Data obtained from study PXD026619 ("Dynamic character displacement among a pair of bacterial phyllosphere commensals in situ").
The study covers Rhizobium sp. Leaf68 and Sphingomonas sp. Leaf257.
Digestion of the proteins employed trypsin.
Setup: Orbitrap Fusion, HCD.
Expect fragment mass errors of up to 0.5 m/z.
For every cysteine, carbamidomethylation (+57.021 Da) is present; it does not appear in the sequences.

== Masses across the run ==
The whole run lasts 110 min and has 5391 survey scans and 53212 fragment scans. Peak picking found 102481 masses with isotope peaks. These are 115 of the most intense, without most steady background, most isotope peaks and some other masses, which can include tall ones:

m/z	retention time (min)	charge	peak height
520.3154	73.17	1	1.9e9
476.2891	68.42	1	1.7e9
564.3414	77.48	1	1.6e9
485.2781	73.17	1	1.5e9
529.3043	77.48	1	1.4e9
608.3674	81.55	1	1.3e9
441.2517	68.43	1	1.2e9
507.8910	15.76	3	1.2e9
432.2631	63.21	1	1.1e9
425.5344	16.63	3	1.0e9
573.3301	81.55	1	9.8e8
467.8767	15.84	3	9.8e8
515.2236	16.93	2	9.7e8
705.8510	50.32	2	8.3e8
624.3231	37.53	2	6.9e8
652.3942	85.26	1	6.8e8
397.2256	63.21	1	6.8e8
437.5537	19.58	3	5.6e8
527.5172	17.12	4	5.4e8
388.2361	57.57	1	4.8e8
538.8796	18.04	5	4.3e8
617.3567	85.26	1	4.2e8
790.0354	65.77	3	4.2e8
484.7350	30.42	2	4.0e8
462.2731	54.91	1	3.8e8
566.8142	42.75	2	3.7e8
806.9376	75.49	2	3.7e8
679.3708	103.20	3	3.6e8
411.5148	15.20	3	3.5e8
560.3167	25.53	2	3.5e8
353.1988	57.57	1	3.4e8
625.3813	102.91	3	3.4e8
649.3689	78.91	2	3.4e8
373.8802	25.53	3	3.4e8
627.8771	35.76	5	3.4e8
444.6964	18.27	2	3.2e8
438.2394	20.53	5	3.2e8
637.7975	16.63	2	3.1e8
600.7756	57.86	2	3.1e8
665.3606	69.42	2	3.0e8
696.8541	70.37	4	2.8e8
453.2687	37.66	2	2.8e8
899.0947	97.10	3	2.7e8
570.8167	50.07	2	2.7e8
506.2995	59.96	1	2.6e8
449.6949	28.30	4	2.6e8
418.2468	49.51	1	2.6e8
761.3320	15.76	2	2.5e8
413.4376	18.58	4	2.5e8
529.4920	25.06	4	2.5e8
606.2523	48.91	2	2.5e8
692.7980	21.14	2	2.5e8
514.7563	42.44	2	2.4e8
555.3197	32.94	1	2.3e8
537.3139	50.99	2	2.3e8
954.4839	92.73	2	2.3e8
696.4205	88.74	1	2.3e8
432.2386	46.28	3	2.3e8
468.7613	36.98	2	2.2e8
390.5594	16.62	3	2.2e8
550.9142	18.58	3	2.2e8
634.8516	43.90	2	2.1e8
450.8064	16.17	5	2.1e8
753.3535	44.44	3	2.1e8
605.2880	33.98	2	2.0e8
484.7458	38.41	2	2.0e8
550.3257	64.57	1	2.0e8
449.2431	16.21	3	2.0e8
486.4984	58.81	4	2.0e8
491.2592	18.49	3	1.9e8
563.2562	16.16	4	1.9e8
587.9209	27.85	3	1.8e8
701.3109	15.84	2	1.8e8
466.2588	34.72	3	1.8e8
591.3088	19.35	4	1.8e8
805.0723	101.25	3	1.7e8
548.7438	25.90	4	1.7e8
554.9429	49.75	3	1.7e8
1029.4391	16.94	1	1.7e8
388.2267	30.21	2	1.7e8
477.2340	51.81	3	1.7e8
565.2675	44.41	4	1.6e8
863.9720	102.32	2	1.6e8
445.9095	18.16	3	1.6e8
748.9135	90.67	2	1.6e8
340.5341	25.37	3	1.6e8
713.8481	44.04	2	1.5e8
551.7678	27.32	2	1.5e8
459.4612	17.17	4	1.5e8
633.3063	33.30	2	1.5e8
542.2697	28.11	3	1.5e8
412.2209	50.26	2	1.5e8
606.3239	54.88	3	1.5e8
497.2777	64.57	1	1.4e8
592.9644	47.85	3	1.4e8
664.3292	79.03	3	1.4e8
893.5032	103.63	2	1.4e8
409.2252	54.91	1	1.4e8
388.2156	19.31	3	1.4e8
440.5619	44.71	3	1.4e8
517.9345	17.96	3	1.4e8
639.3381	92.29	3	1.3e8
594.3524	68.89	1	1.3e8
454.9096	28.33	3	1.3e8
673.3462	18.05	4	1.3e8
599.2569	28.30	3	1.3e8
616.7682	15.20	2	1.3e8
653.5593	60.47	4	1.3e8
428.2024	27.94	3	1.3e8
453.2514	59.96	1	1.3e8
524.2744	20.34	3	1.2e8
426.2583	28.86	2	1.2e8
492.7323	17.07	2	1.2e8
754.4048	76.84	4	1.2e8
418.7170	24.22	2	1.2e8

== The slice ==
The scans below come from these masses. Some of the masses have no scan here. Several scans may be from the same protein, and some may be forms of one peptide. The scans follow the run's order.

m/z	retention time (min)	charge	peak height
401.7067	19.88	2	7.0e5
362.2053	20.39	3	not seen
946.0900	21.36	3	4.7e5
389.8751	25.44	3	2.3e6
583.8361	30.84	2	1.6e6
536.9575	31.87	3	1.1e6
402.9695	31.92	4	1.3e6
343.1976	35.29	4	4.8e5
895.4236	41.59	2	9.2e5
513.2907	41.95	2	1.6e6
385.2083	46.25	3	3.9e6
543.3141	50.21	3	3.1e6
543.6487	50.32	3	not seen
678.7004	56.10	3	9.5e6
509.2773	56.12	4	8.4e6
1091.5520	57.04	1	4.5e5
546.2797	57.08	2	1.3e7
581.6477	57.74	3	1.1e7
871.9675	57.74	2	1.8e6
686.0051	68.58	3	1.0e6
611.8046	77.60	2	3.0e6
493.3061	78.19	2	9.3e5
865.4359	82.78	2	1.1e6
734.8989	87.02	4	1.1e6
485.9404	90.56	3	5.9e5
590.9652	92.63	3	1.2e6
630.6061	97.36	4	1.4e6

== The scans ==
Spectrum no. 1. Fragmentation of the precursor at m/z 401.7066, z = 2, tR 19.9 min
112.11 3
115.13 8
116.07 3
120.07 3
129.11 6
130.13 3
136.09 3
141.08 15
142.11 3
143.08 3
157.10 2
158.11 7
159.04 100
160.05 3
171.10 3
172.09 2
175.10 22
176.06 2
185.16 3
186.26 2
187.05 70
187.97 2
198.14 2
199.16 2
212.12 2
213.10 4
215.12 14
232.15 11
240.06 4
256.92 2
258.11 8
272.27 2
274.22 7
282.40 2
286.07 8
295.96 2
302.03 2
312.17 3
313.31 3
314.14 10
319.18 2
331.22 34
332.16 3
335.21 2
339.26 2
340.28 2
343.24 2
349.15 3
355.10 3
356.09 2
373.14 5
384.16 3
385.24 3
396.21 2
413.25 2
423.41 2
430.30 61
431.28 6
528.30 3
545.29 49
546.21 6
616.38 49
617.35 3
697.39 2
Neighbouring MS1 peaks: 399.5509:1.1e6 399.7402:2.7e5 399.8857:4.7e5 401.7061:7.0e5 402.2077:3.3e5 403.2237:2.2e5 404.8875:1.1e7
Assigned peaks: y1-H2O = 157.10; y1-NH3 = 158.11; a2 = 159.04; y1 = 175.10; b2 = 187.05; y2-NH3 = 215.12; y2 = 232.15; b3-H2O = 240.06; b3 = 258.11; y3-NH3 = 314.14; y3 = 331.22; b4-H2O = 355.10; b4 = 373.14; y4 = 430.30; y4 M+1 = 431.28; y5-NH3 = 528.30; y5 = 545.29; y5 M+1 = 546.21; y6 = 616.38; y6 M+1 = 617.35
Putative peptide: DAADVVGR
Est. probability: 0.99
Other possibilities: none found

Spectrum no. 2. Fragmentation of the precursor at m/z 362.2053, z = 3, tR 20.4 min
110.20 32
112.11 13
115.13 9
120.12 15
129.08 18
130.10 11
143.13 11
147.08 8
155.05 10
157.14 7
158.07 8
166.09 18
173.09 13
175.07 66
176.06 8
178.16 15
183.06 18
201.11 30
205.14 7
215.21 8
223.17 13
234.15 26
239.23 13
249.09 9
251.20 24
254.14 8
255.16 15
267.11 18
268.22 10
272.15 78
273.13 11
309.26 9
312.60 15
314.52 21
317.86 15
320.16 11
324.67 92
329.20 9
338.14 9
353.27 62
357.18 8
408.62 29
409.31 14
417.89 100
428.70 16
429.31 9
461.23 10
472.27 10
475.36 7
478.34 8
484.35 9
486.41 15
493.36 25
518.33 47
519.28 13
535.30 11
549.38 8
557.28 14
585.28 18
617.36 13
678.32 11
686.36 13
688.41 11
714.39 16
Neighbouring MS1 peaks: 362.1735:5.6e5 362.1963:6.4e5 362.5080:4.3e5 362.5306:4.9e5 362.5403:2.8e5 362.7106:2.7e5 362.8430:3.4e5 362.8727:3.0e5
Assigned peaks: imm(H) = 110.20; imm(F) = 120.12; y1-H2O = 157.14; y1 = 175.07; a2 = 223.17; b2 = 251.20; y5^2 = 317.86; y8^3 = 324.67; y6^2 = 353.27; y7^2 = 417.89; y3 = 478.34; y8^2 = 486.41; y4 = 535.30
Putative peptide: LHEAVGFRR
Est. probability: 0.99
Other possibilities: none found

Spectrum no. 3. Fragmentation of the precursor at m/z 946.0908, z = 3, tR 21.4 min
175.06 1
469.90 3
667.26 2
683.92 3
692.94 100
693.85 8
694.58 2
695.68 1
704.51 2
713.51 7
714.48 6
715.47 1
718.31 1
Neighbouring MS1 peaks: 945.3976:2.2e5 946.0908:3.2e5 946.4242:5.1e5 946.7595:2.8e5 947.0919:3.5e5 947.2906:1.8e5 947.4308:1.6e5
Assigned peaks: none made
Putative peptide: unassigned

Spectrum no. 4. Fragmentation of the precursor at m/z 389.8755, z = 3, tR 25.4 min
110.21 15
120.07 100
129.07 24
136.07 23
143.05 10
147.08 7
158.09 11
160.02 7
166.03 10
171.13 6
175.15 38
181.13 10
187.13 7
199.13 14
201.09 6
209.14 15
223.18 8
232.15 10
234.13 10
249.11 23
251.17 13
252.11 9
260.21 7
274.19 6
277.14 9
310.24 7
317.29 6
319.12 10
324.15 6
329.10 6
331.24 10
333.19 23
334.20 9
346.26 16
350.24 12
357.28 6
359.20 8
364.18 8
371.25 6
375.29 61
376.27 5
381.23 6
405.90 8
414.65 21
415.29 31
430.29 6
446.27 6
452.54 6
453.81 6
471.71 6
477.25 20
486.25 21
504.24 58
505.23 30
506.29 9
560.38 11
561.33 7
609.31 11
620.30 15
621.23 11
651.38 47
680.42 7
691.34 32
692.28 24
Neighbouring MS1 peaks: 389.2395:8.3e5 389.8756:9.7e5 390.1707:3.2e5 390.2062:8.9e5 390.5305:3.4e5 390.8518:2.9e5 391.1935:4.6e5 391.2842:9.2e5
Assigned peaks: imm(H) = 110.21; y1-NH3 = 158.09; y1 = 175.15; a2 = 199.13; b2-H2O = 209.14; y3 = 333.19; y7^2 = 346.26; y8^2 = 414.65; y4-H2O = 430.29; b4 = 477.25; y6 = 620.30; y7 = 691.34
Putative peptide: ILLHADGDSAR
Est. probability: 0.95
Other possibilities: none found

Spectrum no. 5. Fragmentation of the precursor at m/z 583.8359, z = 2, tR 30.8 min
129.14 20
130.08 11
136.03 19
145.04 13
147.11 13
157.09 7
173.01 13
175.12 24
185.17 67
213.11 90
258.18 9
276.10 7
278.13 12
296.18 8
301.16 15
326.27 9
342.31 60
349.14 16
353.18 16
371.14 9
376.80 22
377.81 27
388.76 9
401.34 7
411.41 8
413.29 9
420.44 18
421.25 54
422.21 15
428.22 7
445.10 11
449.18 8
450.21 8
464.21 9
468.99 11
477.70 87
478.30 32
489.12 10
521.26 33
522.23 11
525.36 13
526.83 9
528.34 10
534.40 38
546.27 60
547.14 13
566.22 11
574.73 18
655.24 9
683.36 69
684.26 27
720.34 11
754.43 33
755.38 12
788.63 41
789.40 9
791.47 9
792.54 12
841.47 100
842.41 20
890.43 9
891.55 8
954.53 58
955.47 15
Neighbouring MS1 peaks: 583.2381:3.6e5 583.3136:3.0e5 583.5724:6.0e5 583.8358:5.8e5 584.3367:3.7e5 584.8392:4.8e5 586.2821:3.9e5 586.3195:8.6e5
Assigned peaks: y1-H2O = 157.09; y1 = 175.12; a2 = 185.17; b2 = 213.11; b3 = 326.27; y6^2 = 342.31; y7^2 = 377.81; b4 = 413.29; y8^2 = 421.25; y9^2 = 477.70; y5-H2O = 528.34; y10^2 = 534.40; y5 = 546.27; y5 M+1 = 547.14; precursor-H2O^2 = 574.73; y6 = 683.36; y6 M+1 = 684.26; y7 = 754.43; y7 M+1 = 755.38; b8 = 792.54; y8 = 841.47; y8 M+1 = 842.41; y9 = 954.53; y9 M+1 = 955.47
Putative peptide: VLISAHGNSLR
Est. probability: 0.99
Other possibilities: none found

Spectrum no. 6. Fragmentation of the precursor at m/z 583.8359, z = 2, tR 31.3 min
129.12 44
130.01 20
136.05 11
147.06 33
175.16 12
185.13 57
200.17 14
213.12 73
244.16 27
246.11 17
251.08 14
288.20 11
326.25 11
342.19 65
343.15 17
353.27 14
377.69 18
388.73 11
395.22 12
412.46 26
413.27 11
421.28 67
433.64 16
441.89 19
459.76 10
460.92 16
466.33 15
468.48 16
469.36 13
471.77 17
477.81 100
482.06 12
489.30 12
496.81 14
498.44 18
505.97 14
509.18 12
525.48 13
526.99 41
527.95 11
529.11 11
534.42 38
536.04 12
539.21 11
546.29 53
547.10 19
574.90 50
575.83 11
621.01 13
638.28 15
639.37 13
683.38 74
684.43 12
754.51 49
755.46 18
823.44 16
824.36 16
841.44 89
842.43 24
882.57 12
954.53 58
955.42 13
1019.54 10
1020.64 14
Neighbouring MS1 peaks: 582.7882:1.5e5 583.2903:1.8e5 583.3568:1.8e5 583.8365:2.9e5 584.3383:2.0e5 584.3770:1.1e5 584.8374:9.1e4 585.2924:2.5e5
Same precursor as scan 5 and at about the same time. Recurring here: that scan's y6^2, y7, y7^2, y8, y8^2, y9, y9^2 and y10^2.
Assigned peaks: y1 = 175.16; a2 = 185.13; b2 = 213.12; y2 = 288.20; b3 = 326.25; y6^2 = 342.19; y7^2 = 377.69; b4-H2O = 395.22; b4 = 413.27; y8^2 = 421.28; b5-H2O = 466.33; y9^2 = 477.81; y4 = 489.30; y10^2 = 534.42; y5 = 546.29; y5 M+1 = 547.10; precursor-H2O^2 = 574.90; y6 = 683.38; y6 M+1 = 684.43; y7 = 754.51; y7 M+1 = 755.46; y8-H2O = 823.44; y8 = 841.44; y8 M+1 = 842.43; y9 = 954.53; y9 M+1 = 955.42
Putative peptide: VLISAHGNSLR
Est. probability: 0.99
Other possibilities: none found

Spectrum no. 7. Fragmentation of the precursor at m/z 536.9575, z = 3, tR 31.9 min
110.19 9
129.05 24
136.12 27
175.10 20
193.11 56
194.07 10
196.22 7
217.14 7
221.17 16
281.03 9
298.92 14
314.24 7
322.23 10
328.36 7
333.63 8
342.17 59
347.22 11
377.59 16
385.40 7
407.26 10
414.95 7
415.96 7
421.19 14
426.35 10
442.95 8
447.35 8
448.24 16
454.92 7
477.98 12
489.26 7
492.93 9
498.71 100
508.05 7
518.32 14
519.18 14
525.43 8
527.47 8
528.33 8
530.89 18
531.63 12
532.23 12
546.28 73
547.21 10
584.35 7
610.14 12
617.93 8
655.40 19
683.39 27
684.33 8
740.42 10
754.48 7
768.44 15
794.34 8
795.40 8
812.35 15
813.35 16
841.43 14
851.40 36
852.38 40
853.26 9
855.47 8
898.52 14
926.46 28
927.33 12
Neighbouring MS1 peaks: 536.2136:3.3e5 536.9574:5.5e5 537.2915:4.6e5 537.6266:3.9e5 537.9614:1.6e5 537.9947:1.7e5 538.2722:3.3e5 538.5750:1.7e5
Relative to scan 5, this peptide measures about 442.19 Da heavier. Shared peaks include scan 5's y5, y6, y6^2, y7, y7^2, y8, y8^2 and y9^2. Shifted by that mass: that scan's b2 to 655.40 (b6 here), b3 to 768.44 (b7 here), b4 to 855.47 (b8 here).
Assigned peaks: imm(H) = 110.19; y1 = 175.10; b6^2 = 328.36; y6^2 = 342.17; y7^2 = 377.59; y8^2 = 421.19; b9-H2O^2 = 454.92; y9^2 = 477.98; y4 = 489.26; y14^3 = 498.71; b10^2 = 532.23; y5 = 546.28; y5 M+1 = 547.21; b12^2 = 617.93; b6 = 655.40; y6 = 683.39; y6 M+1 = 684.33; y7 = 754.48; b7 = 768.44; y8 = 841.43; b8 = 855.47; b9 = 926.46; b9 M+1 = 927.33
Putative peptide: DGNRVLISAHGNSLR
Est. probability: 0.99
Other possibilities: none found

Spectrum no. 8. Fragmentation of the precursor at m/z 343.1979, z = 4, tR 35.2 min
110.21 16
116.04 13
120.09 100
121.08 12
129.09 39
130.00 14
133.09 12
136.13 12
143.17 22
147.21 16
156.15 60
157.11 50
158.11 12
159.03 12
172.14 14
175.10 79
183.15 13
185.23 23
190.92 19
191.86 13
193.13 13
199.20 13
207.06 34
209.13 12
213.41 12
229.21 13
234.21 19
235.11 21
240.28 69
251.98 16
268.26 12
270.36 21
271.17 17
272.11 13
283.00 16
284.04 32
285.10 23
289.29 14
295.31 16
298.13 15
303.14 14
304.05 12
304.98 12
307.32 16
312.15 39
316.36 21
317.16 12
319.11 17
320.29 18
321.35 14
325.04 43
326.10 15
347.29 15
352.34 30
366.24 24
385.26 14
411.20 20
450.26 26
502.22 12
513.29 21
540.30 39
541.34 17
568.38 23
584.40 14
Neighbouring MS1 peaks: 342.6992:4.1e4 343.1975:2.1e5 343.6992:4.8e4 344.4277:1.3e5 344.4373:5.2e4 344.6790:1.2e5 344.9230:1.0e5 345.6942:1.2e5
Assigned peaks: imm(F) = 120.09; a1 = 129.09; y1 = 175.10; y2 = 312.15; y5^2 = 320.29; y8^3 = 325.04; b6^2 = 366.24; y3 = 411.20; b4 = 513.29; y4 = 540.30; y4 M+1 = 541.34
Putative peptide: RKLDFAVEVHR
Est. probability: 0.99
Other possibilities: none found

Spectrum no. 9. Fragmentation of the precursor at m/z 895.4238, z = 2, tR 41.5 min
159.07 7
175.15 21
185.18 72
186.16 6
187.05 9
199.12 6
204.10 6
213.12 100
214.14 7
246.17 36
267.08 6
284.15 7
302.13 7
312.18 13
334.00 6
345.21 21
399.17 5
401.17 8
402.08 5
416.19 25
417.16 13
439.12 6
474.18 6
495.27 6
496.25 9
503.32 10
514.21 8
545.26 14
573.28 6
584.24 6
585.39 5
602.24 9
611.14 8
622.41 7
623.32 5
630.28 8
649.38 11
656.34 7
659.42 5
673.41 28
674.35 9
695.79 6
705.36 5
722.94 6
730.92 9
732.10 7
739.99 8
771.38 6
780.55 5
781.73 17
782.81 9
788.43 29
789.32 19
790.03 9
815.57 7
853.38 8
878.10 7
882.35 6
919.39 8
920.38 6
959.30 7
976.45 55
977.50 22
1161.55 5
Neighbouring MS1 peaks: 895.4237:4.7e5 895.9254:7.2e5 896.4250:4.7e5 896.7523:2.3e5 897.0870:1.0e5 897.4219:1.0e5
Assigned peaks: y1 = 175.15; a2 = 185.18; b2 = 213.12; y2 = 246.17; a3 = 284.15; b3 = 312.18; y3 = 345.21; y4 = 416.19; b5-H2O = 496.25; b5 = 514.21; y6-NH3 = 656.34; y6 = 673.41; y6 M+1 = 674.35; y14-H2O^2 = 730.92; y14^2 = 739.99; y7-NH3 = 771.38; y7 = 788.43; y7 M+1 = 789.32; b9-H2O = 853.38; y8 = 919.39; y8 M+1 = 920.38; y9 = 976.45; y9 M+1 = 977.50; y11 = 1161.55
Putative peptide: IVVSDDGQGMDEQAVAR
Est. probability: 0.98
Other possibilities: none found

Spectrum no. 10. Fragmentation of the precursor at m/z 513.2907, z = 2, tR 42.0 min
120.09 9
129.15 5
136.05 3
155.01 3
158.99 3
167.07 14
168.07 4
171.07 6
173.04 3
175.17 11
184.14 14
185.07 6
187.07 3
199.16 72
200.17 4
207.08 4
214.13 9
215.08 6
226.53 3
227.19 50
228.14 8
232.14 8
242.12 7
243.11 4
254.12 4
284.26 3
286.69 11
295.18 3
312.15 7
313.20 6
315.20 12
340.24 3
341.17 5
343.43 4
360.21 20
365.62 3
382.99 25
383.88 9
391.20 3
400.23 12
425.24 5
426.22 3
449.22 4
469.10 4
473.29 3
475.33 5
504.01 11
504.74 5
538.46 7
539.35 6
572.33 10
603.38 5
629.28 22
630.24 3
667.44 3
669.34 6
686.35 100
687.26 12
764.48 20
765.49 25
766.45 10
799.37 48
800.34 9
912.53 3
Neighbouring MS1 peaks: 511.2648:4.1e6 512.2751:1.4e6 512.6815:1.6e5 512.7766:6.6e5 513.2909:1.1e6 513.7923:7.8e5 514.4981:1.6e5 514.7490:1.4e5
Assigned peaks: y1 = 175.17; a2 = 199.16; y2-H2O = 214.13; b2 = 227.19; y2 = 232.14; y5^2 = 286.69; y6^2 = 315.20; b3 = 340.24; y3 = 360.21; y8^2 = 400.23; y4 = 475.33; y5 = 572.33; y6 = 629.28; y6 M+1 = 630.24; y7-NH3 = 669.34; y7 = 686.35; y7 M+1 = 687.26; y8 = 799.37; y8 M+1 = 800.34; y9 = 912.53
Putative peptide: LLIGGPDQGR
Est. probability: 0.99
Other possibilities: none found

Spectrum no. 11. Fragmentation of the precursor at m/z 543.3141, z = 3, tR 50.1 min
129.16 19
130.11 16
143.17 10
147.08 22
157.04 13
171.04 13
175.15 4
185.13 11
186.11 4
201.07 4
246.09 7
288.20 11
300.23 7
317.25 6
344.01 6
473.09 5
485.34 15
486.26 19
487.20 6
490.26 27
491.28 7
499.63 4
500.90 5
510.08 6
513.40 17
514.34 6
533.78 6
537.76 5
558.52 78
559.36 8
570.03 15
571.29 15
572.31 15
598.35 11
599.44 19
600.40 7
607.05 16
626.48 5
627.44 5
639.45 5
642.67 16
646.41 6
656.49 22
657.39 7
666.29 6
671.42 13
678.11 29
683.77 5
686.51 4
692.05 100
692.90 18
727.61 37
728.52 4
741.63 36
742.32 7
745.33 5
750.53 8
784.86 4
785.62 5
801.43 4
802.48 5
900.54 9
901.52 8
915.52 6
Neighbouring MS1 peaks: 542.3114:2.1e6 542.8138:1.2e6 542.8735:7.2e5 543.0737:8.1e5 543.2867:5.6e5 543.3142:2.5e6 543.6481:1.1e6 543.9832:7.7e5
Assigned peaks: a1 or y1-H2O = 129.16; y1 = 147.08; y3-NH3 = 300.23; y3 = 317.25; b4 = 490.26; b4 M+1 = 491.28; b9^2 = 500.90; y5 = 513.40; y5 M+1 = 514.34; b10^2 = 558.52; y11^2 = 570.03; b5-H2O = 571.29; b5-NH3 = 572.31; b11^2 = 607.05; b6 = 646.41; b12^2 = 656.49; b13^2 = 692.05; y14-H2O^2 = 727.61; b14^2 = 741.63; b7 = 745.33
Putative peptide: RFADVGVVRDPVAVK
Est. probability: 0.99
Other possibilities: none found

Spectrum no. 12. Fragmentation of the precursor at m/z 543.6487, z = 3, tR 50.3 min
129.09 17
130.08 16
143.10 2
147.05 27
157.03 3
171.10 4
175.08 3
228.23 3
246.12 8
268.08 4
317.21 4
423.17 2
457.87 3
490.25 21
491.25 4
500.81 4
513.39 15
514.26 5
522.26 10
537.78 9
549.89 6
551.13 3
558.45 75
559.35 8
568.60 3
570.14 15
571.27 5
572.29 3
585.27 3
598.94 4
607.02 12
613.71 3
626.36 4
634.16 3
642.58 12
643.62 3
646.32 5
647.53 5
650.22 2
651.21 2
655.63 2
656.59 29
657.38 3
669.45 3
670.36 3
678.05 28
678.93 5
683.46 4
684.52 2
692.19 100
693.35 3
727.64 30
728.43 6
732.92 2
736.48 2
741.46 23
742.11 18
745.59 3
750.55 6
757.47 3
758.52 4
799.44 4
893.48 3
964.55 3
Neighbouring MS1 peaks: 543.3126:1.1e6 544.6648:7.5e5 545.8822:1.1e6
Assigned peaks: a1 or y1-H2O = 129.09; y1 = 147.05; y2 = 246.12; y3 = 317.21; b4 = 490.25; b4 M+1 = 491.25; b9^2 = 500.81; y5 = 513.39; y5 M+1 = 514.26; b10^2 = 558.45; y11^2 = 570.14; b11^2 = 607.02; b6 = 646.32; b12^2 = 656.59; b13^2 = 692.19; y14-H2O^2 = 727.64; y14^2 = 736.48; b14^2 = 741.46; b7 = 745.59
Putative peptide: RFADVGVVRDPVAVK with an M+1 precursor
Est. probability: 0.99
Other possibilities: none found

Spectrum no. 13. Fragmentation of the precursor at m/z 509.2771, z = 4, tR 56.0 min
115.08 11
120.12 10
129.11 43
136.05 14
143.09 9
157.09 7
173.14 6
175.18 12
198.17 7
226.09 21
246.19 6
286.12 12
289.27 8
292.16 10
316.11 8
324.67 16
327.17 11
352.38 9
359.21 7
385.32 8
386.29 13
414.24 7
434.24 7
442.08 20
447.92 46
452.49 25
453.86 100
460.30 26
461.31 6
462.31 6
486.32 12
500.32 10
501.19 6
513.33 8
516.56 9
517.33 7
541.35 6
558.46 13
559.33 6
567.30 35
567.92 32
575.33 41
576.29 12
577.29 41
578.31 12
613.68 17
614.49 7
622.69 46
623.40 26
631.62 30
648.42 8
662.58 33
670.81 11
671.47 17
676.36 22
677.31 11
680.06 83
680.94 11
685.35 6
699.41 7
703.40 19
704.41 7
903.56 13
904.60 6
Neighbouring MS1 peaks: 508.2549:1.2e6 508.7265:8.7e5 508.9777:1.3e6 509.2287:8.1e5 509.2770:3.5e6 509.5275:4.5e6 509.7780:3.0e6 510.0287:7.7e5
Assigned peaks: imm(Y) = 136.05; y1-H2O = 157.09; y1 or b3^2 = 175.18; y2 = 246.19; b5^2 = 289.27; b2 = 292.16; y6^2 = 352.38; y3 = 359.21; a4 = 434.24; y8^2 = 452.49; y12^3 = 453.86; y4 = 460.30; y4 M+1 = 461.31; b4 = 462.31; y10^2 = 567.30; y5 = 575.33; y5 M+1 = 576.29; b5 = 577.29; b5 M+1 = 578.31; y11^2 = 631.62; a6 = 648.42; b6 = 676.36; b6 M+1 = 677.31; y12^2 = 680.06; y6-H2O = 685.35; y6 = 703.40; y6 M+1 = 704.41; y8 = 903.56; y8 M+1 = 904.60
Putative peptide: YKGIDVPQTESLKDTIAR
Est. probability: 0.99
Other possibilities: none found

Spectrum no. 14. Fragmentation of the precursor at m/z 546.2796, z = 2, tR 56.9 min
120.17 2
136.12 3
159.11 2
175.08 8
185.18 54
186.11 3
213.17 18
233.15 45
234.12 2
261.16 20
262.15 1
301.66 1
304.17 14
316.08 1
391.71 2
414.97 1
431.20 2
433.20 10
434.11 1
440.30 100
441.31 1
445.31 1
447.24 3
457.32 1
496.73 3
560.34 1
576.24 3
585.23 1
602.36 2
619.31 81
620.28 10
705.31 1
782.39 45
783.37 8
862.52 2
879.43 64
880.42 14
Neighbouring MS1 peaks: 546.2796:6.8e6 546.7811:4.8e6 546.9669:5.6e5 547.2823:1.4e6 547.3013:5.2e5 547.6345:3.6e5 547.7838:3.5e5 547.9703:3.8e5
Assigned peaks: imm(Y) = 136.12; imm(W) = 159.11; y1 = 175.08; a2 = 185.18; b2 = 213.17; y2 = 304.17; y5^2 = 391.71; y3 = 433.20; y3 M+1 = 434.11; y6^2 = 440.30; y7^2 = 496.73; y4 = 619.31; y4 M+1 = 620.28; y5 = 782.39; y5 M+1 = 783.37; y6 = 879.43; y6 M+1 = 880.42
Putative peptide: VLPYWEER
Est. probability: 0.99
Other possibilities: none found

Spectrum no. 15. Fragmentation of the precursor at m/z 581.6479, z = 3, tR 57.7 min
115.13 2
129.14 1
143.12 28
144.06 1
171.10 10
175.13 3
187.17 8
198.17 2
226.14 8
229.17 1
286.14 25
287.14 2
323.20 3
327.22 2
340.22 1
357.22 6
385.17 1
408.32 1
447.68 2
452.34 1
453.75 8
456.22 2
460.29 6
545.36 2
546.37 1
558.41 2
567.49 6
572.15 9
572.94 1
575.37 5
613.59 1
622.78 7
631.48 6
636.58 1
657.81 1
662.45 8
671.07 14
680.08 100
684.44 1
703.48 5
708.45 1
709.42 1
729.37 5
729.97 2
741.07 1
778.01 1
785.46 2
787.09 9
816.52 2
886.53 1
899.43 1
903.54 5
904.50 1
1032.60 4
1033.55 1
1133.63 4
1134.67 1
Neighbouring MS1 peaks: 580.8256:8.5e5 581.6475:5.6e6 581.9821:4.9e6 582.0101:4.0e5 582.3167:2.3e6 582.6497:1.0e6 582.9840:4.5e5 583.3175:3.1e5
Against scan 13, the neutral mass is about 291.16 Da lighter. Recurring here: scan 13's y4, y5, y6, y8, y10^2, y11^2, y12^2 and y12^3. Moved by the same mass: scan 13's b4 to 171.10 (b2 here), b5 to 286.14 (b3 here).
Assigned peaks: a2 = 143.12; b2 = 171.10; y1 = 175.13; b3 = 286.14; a4 = 357.22; y12^3 = 453.75; y4 = 460.29; y10^2 = 567.49; y5 = 575.37; y11^2 = 631.48; y12-H2O^2 = 671.07; y12^2 = 680.08; y6 = 703.48; y13^2 = 729.37; y14^2 = 787.09; y7 = 816.52; y8 = 903.54; y8 M+1 = 904.50; y9 = 1032.60; y9 M+1 = 1033.55; y10 = 1133.63; y10 M+1 = 1134.67
Putative peptide: GIDVPQTESLKDTIAR
Est. probability: 0.99
Other possibilities: none found

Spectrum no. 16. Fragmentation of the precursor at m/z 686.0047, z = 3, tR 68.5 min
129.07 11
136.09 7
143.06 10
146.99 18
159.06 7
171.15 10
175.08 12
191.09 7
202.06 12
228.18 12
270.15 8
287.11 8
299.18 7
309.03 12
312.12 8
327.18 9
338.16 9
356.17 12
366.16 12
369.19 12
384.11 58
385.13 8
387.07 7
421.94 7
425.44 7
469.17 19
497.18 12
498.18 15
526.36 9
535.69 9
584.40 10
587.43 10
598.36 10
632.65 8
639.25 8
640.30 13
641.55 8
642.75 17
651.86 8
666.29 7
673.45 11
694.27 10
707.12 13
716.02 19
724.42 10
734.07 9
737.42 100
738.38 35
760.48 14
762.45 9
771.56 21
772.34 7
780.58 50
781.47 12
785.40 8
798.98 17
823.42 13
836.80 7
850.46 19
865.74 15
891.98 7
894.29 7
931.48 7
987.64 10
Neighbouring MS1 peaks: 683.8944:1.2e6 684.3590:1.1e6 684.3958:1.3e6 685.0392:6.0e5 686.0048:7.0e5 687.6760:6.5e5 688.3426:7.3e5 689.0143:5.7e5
Assigned peaks: imm(W) = 159.06; y1 = 175.08; a4 = 299.18; b4-H2O = 309.03; b4 = 327.18; a5 = 356.17; b5-H2O = 366.16; b5 = 384.11; b5 M+1 = 385.13; a6 = 469.17; b6 = 497.18; y4 or b10-H2O^2 = 526.36; b10^2 = 535.69; y10^2 = 587.43; y6 = 640.30; y12^2 = 716.02; y7 = 737.42; y7 M+1 = 738.38; y13^2 = 780.58; y14^2 = 836.80; y8 = 850.46; y15^2 = 865.74; y9 = 987.64
Putative peptide: [-17.0265]-QASGGIEEQWHLPGGTHLR
Est. probability: 0.99
Other possibilities: none found

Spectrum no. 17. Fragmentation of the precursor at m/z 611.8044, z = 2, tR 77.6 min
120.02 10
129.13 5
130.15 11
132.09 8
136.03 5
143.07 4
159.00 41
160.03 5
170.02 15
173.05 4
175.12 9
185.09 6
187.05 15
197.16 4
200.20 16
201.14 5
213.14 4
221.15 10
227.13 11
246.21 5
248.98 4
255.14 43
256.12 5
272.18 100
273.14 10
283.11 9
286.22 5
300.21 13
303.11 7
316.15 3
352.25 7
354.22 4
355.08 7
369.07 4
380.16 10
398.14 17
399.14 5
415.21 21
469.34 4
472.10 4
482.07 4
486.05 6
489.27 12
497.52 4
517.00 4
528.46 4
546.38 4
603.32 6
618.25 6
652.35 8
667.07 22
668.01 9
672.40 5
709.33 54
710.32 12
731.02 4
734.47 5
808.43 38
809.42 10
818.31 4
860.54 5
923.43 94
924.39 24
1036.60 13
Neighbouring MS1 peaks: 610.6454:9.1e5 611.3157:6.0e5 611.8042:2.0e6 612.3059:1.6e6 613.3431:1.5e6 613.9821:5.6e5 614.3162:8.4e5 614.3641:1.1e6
Assigned peaks: imm(Y) = 136.03; y1 = 175.12; a2 = 272.18; y2-NH3 = 286.22; b2 = 300.21; y2 = 303.11; b3 = 415.21; y3 = 489.27; y4 = 652.35; y5 = 709.33; y5 M+1 = 710.32; b6 = 734.47; y6 = 808.43; y6 M+1 = 809.42; y7 = 923.43; y7 M+1 = 924.39; y8 = 1036.60
Putative peptide: WIDVGYWQR
Est. probability: 0.99
Other possibilities: none found

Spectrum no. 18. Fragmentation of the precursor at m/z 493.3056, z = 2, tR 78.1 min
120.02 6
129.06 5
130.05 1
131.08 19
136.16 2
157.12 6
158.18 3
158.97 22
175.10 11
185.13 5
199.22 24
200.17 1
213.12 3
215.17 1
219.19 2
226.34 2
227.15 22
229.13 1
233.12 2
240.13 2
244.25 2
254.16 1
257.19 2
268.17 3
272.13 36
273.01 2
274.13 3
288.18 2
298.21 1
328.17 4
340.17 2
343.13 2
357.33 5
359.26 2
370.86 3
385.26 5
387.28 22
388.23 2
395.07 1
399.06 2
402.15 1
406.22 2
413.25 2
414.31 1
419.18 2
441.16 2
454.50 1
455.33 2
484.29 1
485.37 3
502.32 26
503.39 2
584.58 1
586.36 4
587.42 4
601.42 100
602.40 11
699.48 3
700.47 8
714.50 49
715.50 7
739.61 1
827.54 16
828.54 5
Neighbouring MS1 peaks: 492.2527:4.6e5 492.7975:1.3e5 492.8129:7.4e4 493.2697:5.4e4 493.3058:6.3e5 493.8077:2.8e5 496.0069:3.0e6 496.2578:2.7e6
Assigned peaks: a2 = 131.08; y1-H2O = 157.12; b2 = 158.97; y1 = 175.10; y2-NH3 = 257.19; b3 = 272.13; y2 = 274.13; b4 = 385.26; y3 = 387.28; y3 M+1 = 388.23; y4 = 502.32; y4 M+1 = 503.39; y5 = 601.42; y5 M+1 = 602.40; y6 = 714.50; y6 M+1 = 715.50; y7 = 827.54; y7 M+1 = 828.54
Putative peptide: SALIVDLVR
Est. probability: 0.99
Other possibilities: none found

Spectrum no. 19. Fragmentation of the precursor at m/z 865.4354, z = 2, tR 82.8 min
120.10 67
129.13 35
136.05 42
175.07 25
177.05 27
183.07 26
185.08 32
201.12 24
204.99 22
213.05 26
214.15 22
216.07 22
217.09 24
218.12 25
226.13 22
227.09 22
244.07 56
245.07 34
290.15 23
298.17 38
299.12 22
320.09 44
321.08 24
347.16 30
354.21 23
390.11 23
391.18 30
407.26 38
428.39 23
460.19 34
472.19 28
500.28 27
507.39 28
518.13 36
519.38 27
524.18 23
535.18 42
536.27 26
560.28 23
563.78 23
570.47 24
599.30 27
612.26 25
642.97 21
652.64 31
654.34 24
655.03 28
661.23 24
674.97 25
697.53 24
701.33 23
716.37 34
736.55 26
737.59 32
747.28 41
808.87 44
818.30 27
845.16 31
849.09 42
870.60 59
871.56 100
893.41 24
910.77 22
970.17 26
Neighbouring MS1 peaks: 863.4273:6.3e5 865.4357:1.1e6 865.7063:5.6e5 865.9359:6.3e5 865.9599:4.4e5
Assigned peaks: none made
Putative peptide: unassigned

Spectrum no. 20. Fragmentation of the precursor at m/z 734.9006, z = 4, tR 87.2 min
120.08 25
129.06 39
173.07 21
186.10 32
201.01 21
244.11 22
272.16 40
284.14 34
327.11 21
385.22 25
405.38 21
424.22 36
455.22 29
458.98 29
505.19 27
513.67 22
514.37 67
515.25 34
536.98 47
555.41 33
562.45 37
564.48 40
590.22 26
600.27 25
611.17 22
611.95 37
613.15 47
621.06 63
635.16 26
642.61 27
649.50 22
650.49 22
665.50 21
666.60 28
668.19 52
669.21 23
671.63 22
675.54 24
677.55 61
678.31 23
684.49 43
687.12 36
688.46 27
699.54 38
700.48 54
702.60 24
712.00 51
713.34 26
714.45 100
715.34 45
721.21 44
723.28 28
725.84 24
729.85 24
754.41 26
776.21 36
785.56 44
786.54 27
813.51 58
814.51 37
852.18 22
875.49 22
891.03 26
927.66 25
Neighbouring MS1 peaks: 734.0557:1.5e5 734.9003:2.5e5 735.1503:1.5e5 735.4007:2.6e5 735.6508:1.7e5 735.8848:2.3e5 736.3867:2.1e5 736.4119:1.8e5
Assigned peaks: imm(F) = 120.08; y2 = 272.16; y3 = 385.22; y4 = 514.37; b11^2 = 564.48; b12^2 = 621.06; b13^2 = 677.55; y13^2 = 684.49; y6 = 714.45; y6 M+1 = 715.34; b14^2 = 721.21; b15^2 = 785.56; y7 = 813.51; y7 M+1 = 814.51
Putative peptide: KFVEAHGGTVTLLSEPGEGTLVTVELPR
Est. probability: 0.99
Other possibilities: none found

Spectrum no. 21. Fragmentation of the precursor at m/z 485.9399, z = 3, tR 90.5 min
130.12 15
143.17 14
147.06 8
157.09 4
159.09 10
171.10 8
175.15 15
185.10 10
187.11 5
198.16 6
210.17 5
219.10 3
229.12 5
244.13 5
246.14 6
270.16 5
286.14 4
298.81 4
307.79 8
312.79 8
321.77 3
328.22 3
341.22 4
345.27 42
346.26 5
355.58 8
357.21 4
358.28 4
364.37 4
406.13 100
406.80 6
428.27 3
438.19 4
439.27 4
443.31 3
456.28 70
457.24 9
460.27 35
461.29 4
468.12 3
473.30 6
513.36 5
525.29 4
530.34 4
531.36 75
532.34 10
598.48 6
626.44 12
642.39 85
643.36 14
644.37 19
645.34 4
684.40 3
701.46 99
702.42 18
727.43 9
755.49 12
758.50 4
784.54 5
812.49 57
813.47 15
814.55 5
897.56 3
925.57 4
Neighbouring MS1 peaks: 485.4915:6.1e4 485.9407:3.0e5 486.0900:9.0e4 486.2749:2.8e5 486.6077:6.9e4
Assigned peaks: imm(W) = 159.09; b3^2 = 171.10; y1 = 175.15; y2 = 246.14; b2 = 270.16; y3-NH3 = 328.22; b3 = 341.22; y3 = 345.27; b7^2 = 406.80; b4-NH3 = 439.27; y4-NH3 = 443.31; b4 = 456.28; b4 M+1 = 457.24; y4 = 460.27; y4 M+1 = 461.29; y5-H2O = 513.36; y5 = 531.36; y5 M+1 = 532.34; y6-H2O = 626.44; b5 = 642.39; b5 M+1 = 643.36; y6 = 644.37; y6 M+1 = 645.34; y7-NH3 = 684.40; y7 = 701.46; y7 M+1 = 702.42; a6 = 727.43; b6 = 755.49; b7 = 812.49; b7 M+1 = 813.47; b8 = 925.57
Putative peptide: RLADWLGLADVAR
Est. probability: 0.99
Other possibilities: none found

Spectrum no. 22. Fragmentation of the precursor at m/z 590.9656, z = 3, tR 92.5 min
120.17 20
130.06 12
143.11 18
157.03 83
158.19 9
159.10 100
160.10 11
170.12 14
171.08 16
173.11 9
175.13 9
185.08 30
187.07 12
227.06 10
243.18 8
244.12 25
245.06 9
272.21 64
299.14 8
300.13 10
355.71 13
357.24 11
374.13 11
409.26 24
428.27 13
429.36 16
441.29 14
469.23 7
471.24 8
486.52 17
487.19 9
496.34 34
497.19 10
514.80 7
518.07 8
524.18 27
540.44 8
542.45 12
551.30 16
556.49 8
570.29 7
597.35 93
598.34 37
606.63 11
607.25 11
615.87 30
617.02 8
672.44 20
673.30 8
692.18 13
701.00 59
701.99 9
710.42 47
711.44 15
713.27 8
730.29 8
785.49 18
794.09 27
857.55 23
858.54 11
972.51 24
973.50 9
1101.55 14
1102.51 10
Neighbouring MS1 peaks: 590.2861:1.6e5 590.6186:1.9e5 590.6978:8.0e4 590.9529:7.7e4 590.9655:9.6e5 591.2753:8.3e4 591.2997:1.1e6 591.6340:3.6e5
Assigned peaks: imm(F) = 120.17; a2 or y1-H2O = 157.03; imm(W) = 159.10; y1 = 175.13; b2 = 185.08; y2 = 272.21; y5^2 = 299.14; y6^2 = 355.71; y3 = 409.26; b4 = 428.27; y7^2 = 429.36; y8^2 = 487.19; y4 = 496.34; y4 M+1 = 497.19; y9-H2O^2 = 542.45; y9^2 = 551.30; y5 = 597.35; y5 M+1 = 598.34; y10^2 = 615.87; y11^2 = 672.44; y12^2 = 701.00; y6 = 710.42; y6 M+1 = 711.44; y13^2 = 794.09; y7 = 857.55; y7 M+1 = 858.54; y8 = 972.51; y8 M+1 = 973.50; y9 = 1101.55; y9 M+1 = 1102.51
Putative peptide: ALWGLEEDFLTSHPR
Est. probability: 0.99
Other possibilities: none found

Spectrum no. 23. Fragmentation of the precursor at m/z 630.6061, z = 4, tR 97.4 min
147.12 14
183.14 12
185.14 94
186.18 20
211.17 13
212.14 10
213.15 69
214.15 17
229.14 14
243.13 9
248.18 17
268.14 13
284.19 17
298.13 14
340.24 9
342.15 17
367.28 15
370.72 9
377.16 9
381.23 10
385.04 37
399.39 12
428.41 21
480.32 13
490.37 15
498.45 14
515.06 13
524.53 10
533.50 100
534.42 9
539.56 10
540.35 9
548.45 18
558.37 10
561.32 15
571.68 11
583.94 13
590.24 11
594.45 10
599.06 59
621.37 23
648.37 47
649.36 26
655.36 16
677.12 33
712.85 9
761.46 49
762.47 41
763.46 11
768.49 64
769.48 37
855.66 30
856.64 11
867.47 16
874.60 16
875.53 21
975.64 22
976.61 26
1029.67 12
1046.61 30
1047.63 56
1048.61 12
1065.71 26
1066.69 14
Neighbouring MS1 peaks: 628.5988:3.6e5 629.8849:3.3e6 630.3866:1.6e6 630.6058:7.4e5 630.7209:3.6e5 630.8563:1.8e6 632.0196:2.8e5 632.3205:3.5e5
Assigned peaks: y1 = 147.12; b2-NH3 = 183.14; b5^2 = 243.13; y2 = 248.18; b4 = 428.41; y9^2 = 498.45; y5 = 533.50; y5 M+1 = 534.42; b11^2 = 548.45; y13^2 or b14^2 = 712.85; b9 = 867.47; y20^2 = 1046.61
Putative peptide: KALDGTLPADISKITYTTPTAITK
Est. probability: 0.45
Other possibilities: none of these - 0.55

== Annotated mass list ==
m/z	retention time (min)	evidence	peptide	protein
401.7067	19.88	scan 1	DAADVVGR	histidine kinase (A0ABU5LNV8)
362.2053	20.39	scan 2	LHEAVGFRR	GNAT family N-acetyltransferase (A0ABU5LUW0)
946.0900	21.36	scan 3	unassigned	-
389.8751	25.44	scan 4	ILLHADGDSAR	histidine kinase (A0ABU5LNV8)
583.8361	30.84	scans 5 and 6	VLISAHGNSLR	gpmA
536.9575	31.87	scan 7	DGNRVLISAHGNSLR	gpmA
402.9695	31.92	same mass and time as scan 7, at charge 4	DGNRVLISAHGNSLR	gpmA
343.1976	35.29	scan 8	RKLDFAVEVHR	histidine kinase (A0ABU5LNV8)
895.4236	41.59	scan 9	IVVSDDGQGMDEQAVAR	histidine kinase (A0ABU5LNV8)
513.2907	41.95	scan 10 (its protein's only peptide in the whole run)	LLIGGPDQGR	astD (rests on one peptide)
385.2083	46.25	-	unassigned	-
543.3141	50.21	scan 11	RFADVGVVRDPVAVK	GNAT family N-acetyltransferase (A0ABU5LUW0)
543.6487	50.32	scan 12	RFADVGVVRDPVAVK with an M+1 precursor	GNAT family N-acetyltransferase (A0ABU5LUW0)
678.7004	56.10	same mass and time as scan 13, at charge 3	YKGIDVPQTESLKDTIAR	gpmA
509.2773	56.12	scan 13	YKGIDVPQTESLKDTIAR	gpmA
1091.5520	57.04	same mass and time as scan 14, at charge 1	VLPYWEER	gpmA
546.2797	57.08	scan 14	VLPYWEER	gpmA
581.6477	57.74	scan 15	GIDVPQTESLKDTIAR	gpmA
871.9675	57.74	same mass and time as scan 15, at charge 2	GIDVPQTESLKDTIAR	gpmA
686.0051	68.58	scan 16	[-17.0265]-QASGGIEEQWHLPGGTHLR	histidine kinase (A0ABU5LNV8)
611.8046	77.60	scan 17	WIDVGYWQR	GNAT family N-acetyltransferase (A0ABU5LUW0)
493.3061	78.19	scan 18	SALIVDLVR	histidine kinase (A0ABU5LNV8)
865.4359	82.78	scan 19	unassigned	-
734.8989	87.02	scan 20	KFVEAHGGTVTLLSEPGEGTLVTVELPR	histidine kinase (A0ABU5LNV8)
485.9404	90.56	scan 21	RLADWLGLADVAR	histidine kinase (A0ABU5LNV8)
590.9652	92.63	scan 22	ALWGLEEDFLTSHPR	histidine kinase (A0ABU5LNV8)
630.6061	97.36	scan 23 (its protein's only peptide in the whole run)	KALDGTLPADISKITYTTPTAITK (only a guess)	ABC transporter substrate-binding protein (A0A8G2IU12), if the peptide is right (rests on one peptide)

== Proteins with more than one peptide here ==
- Scans 1, 4, 8, 9, 16, 18, 20, 21 and 22: 9 peptides of histidine kinase (N4G62_06180, A0ABU5LNV8, Sphingomonas sanguinis). These scans cover residues 72-84, 214-221, 375-393, 457-471, 489-497, 656-666, 699-709, 712-728 and 755-782 of its 790 residues.
- Scans 2, 11, 12 and 17: 3 peptides of GNAT family N-acetyltransferase (N4G62_16090, A0ABU5LUW0, Sphingomonas sanguinis). These scans cover residues 136-144, 158-166 and 180-194 of its 196 residues.
- Scans 5, 6, 7, 13, 14 and 15: 5 peptides of 2,3-bisphosphoglycerate-dependent phosphoglycerate mutase (gpmA, A0A7Y7UT53, Sphingomonas sanguinis). These scans cover residues 138-163 and 170-184 of its 228 residues.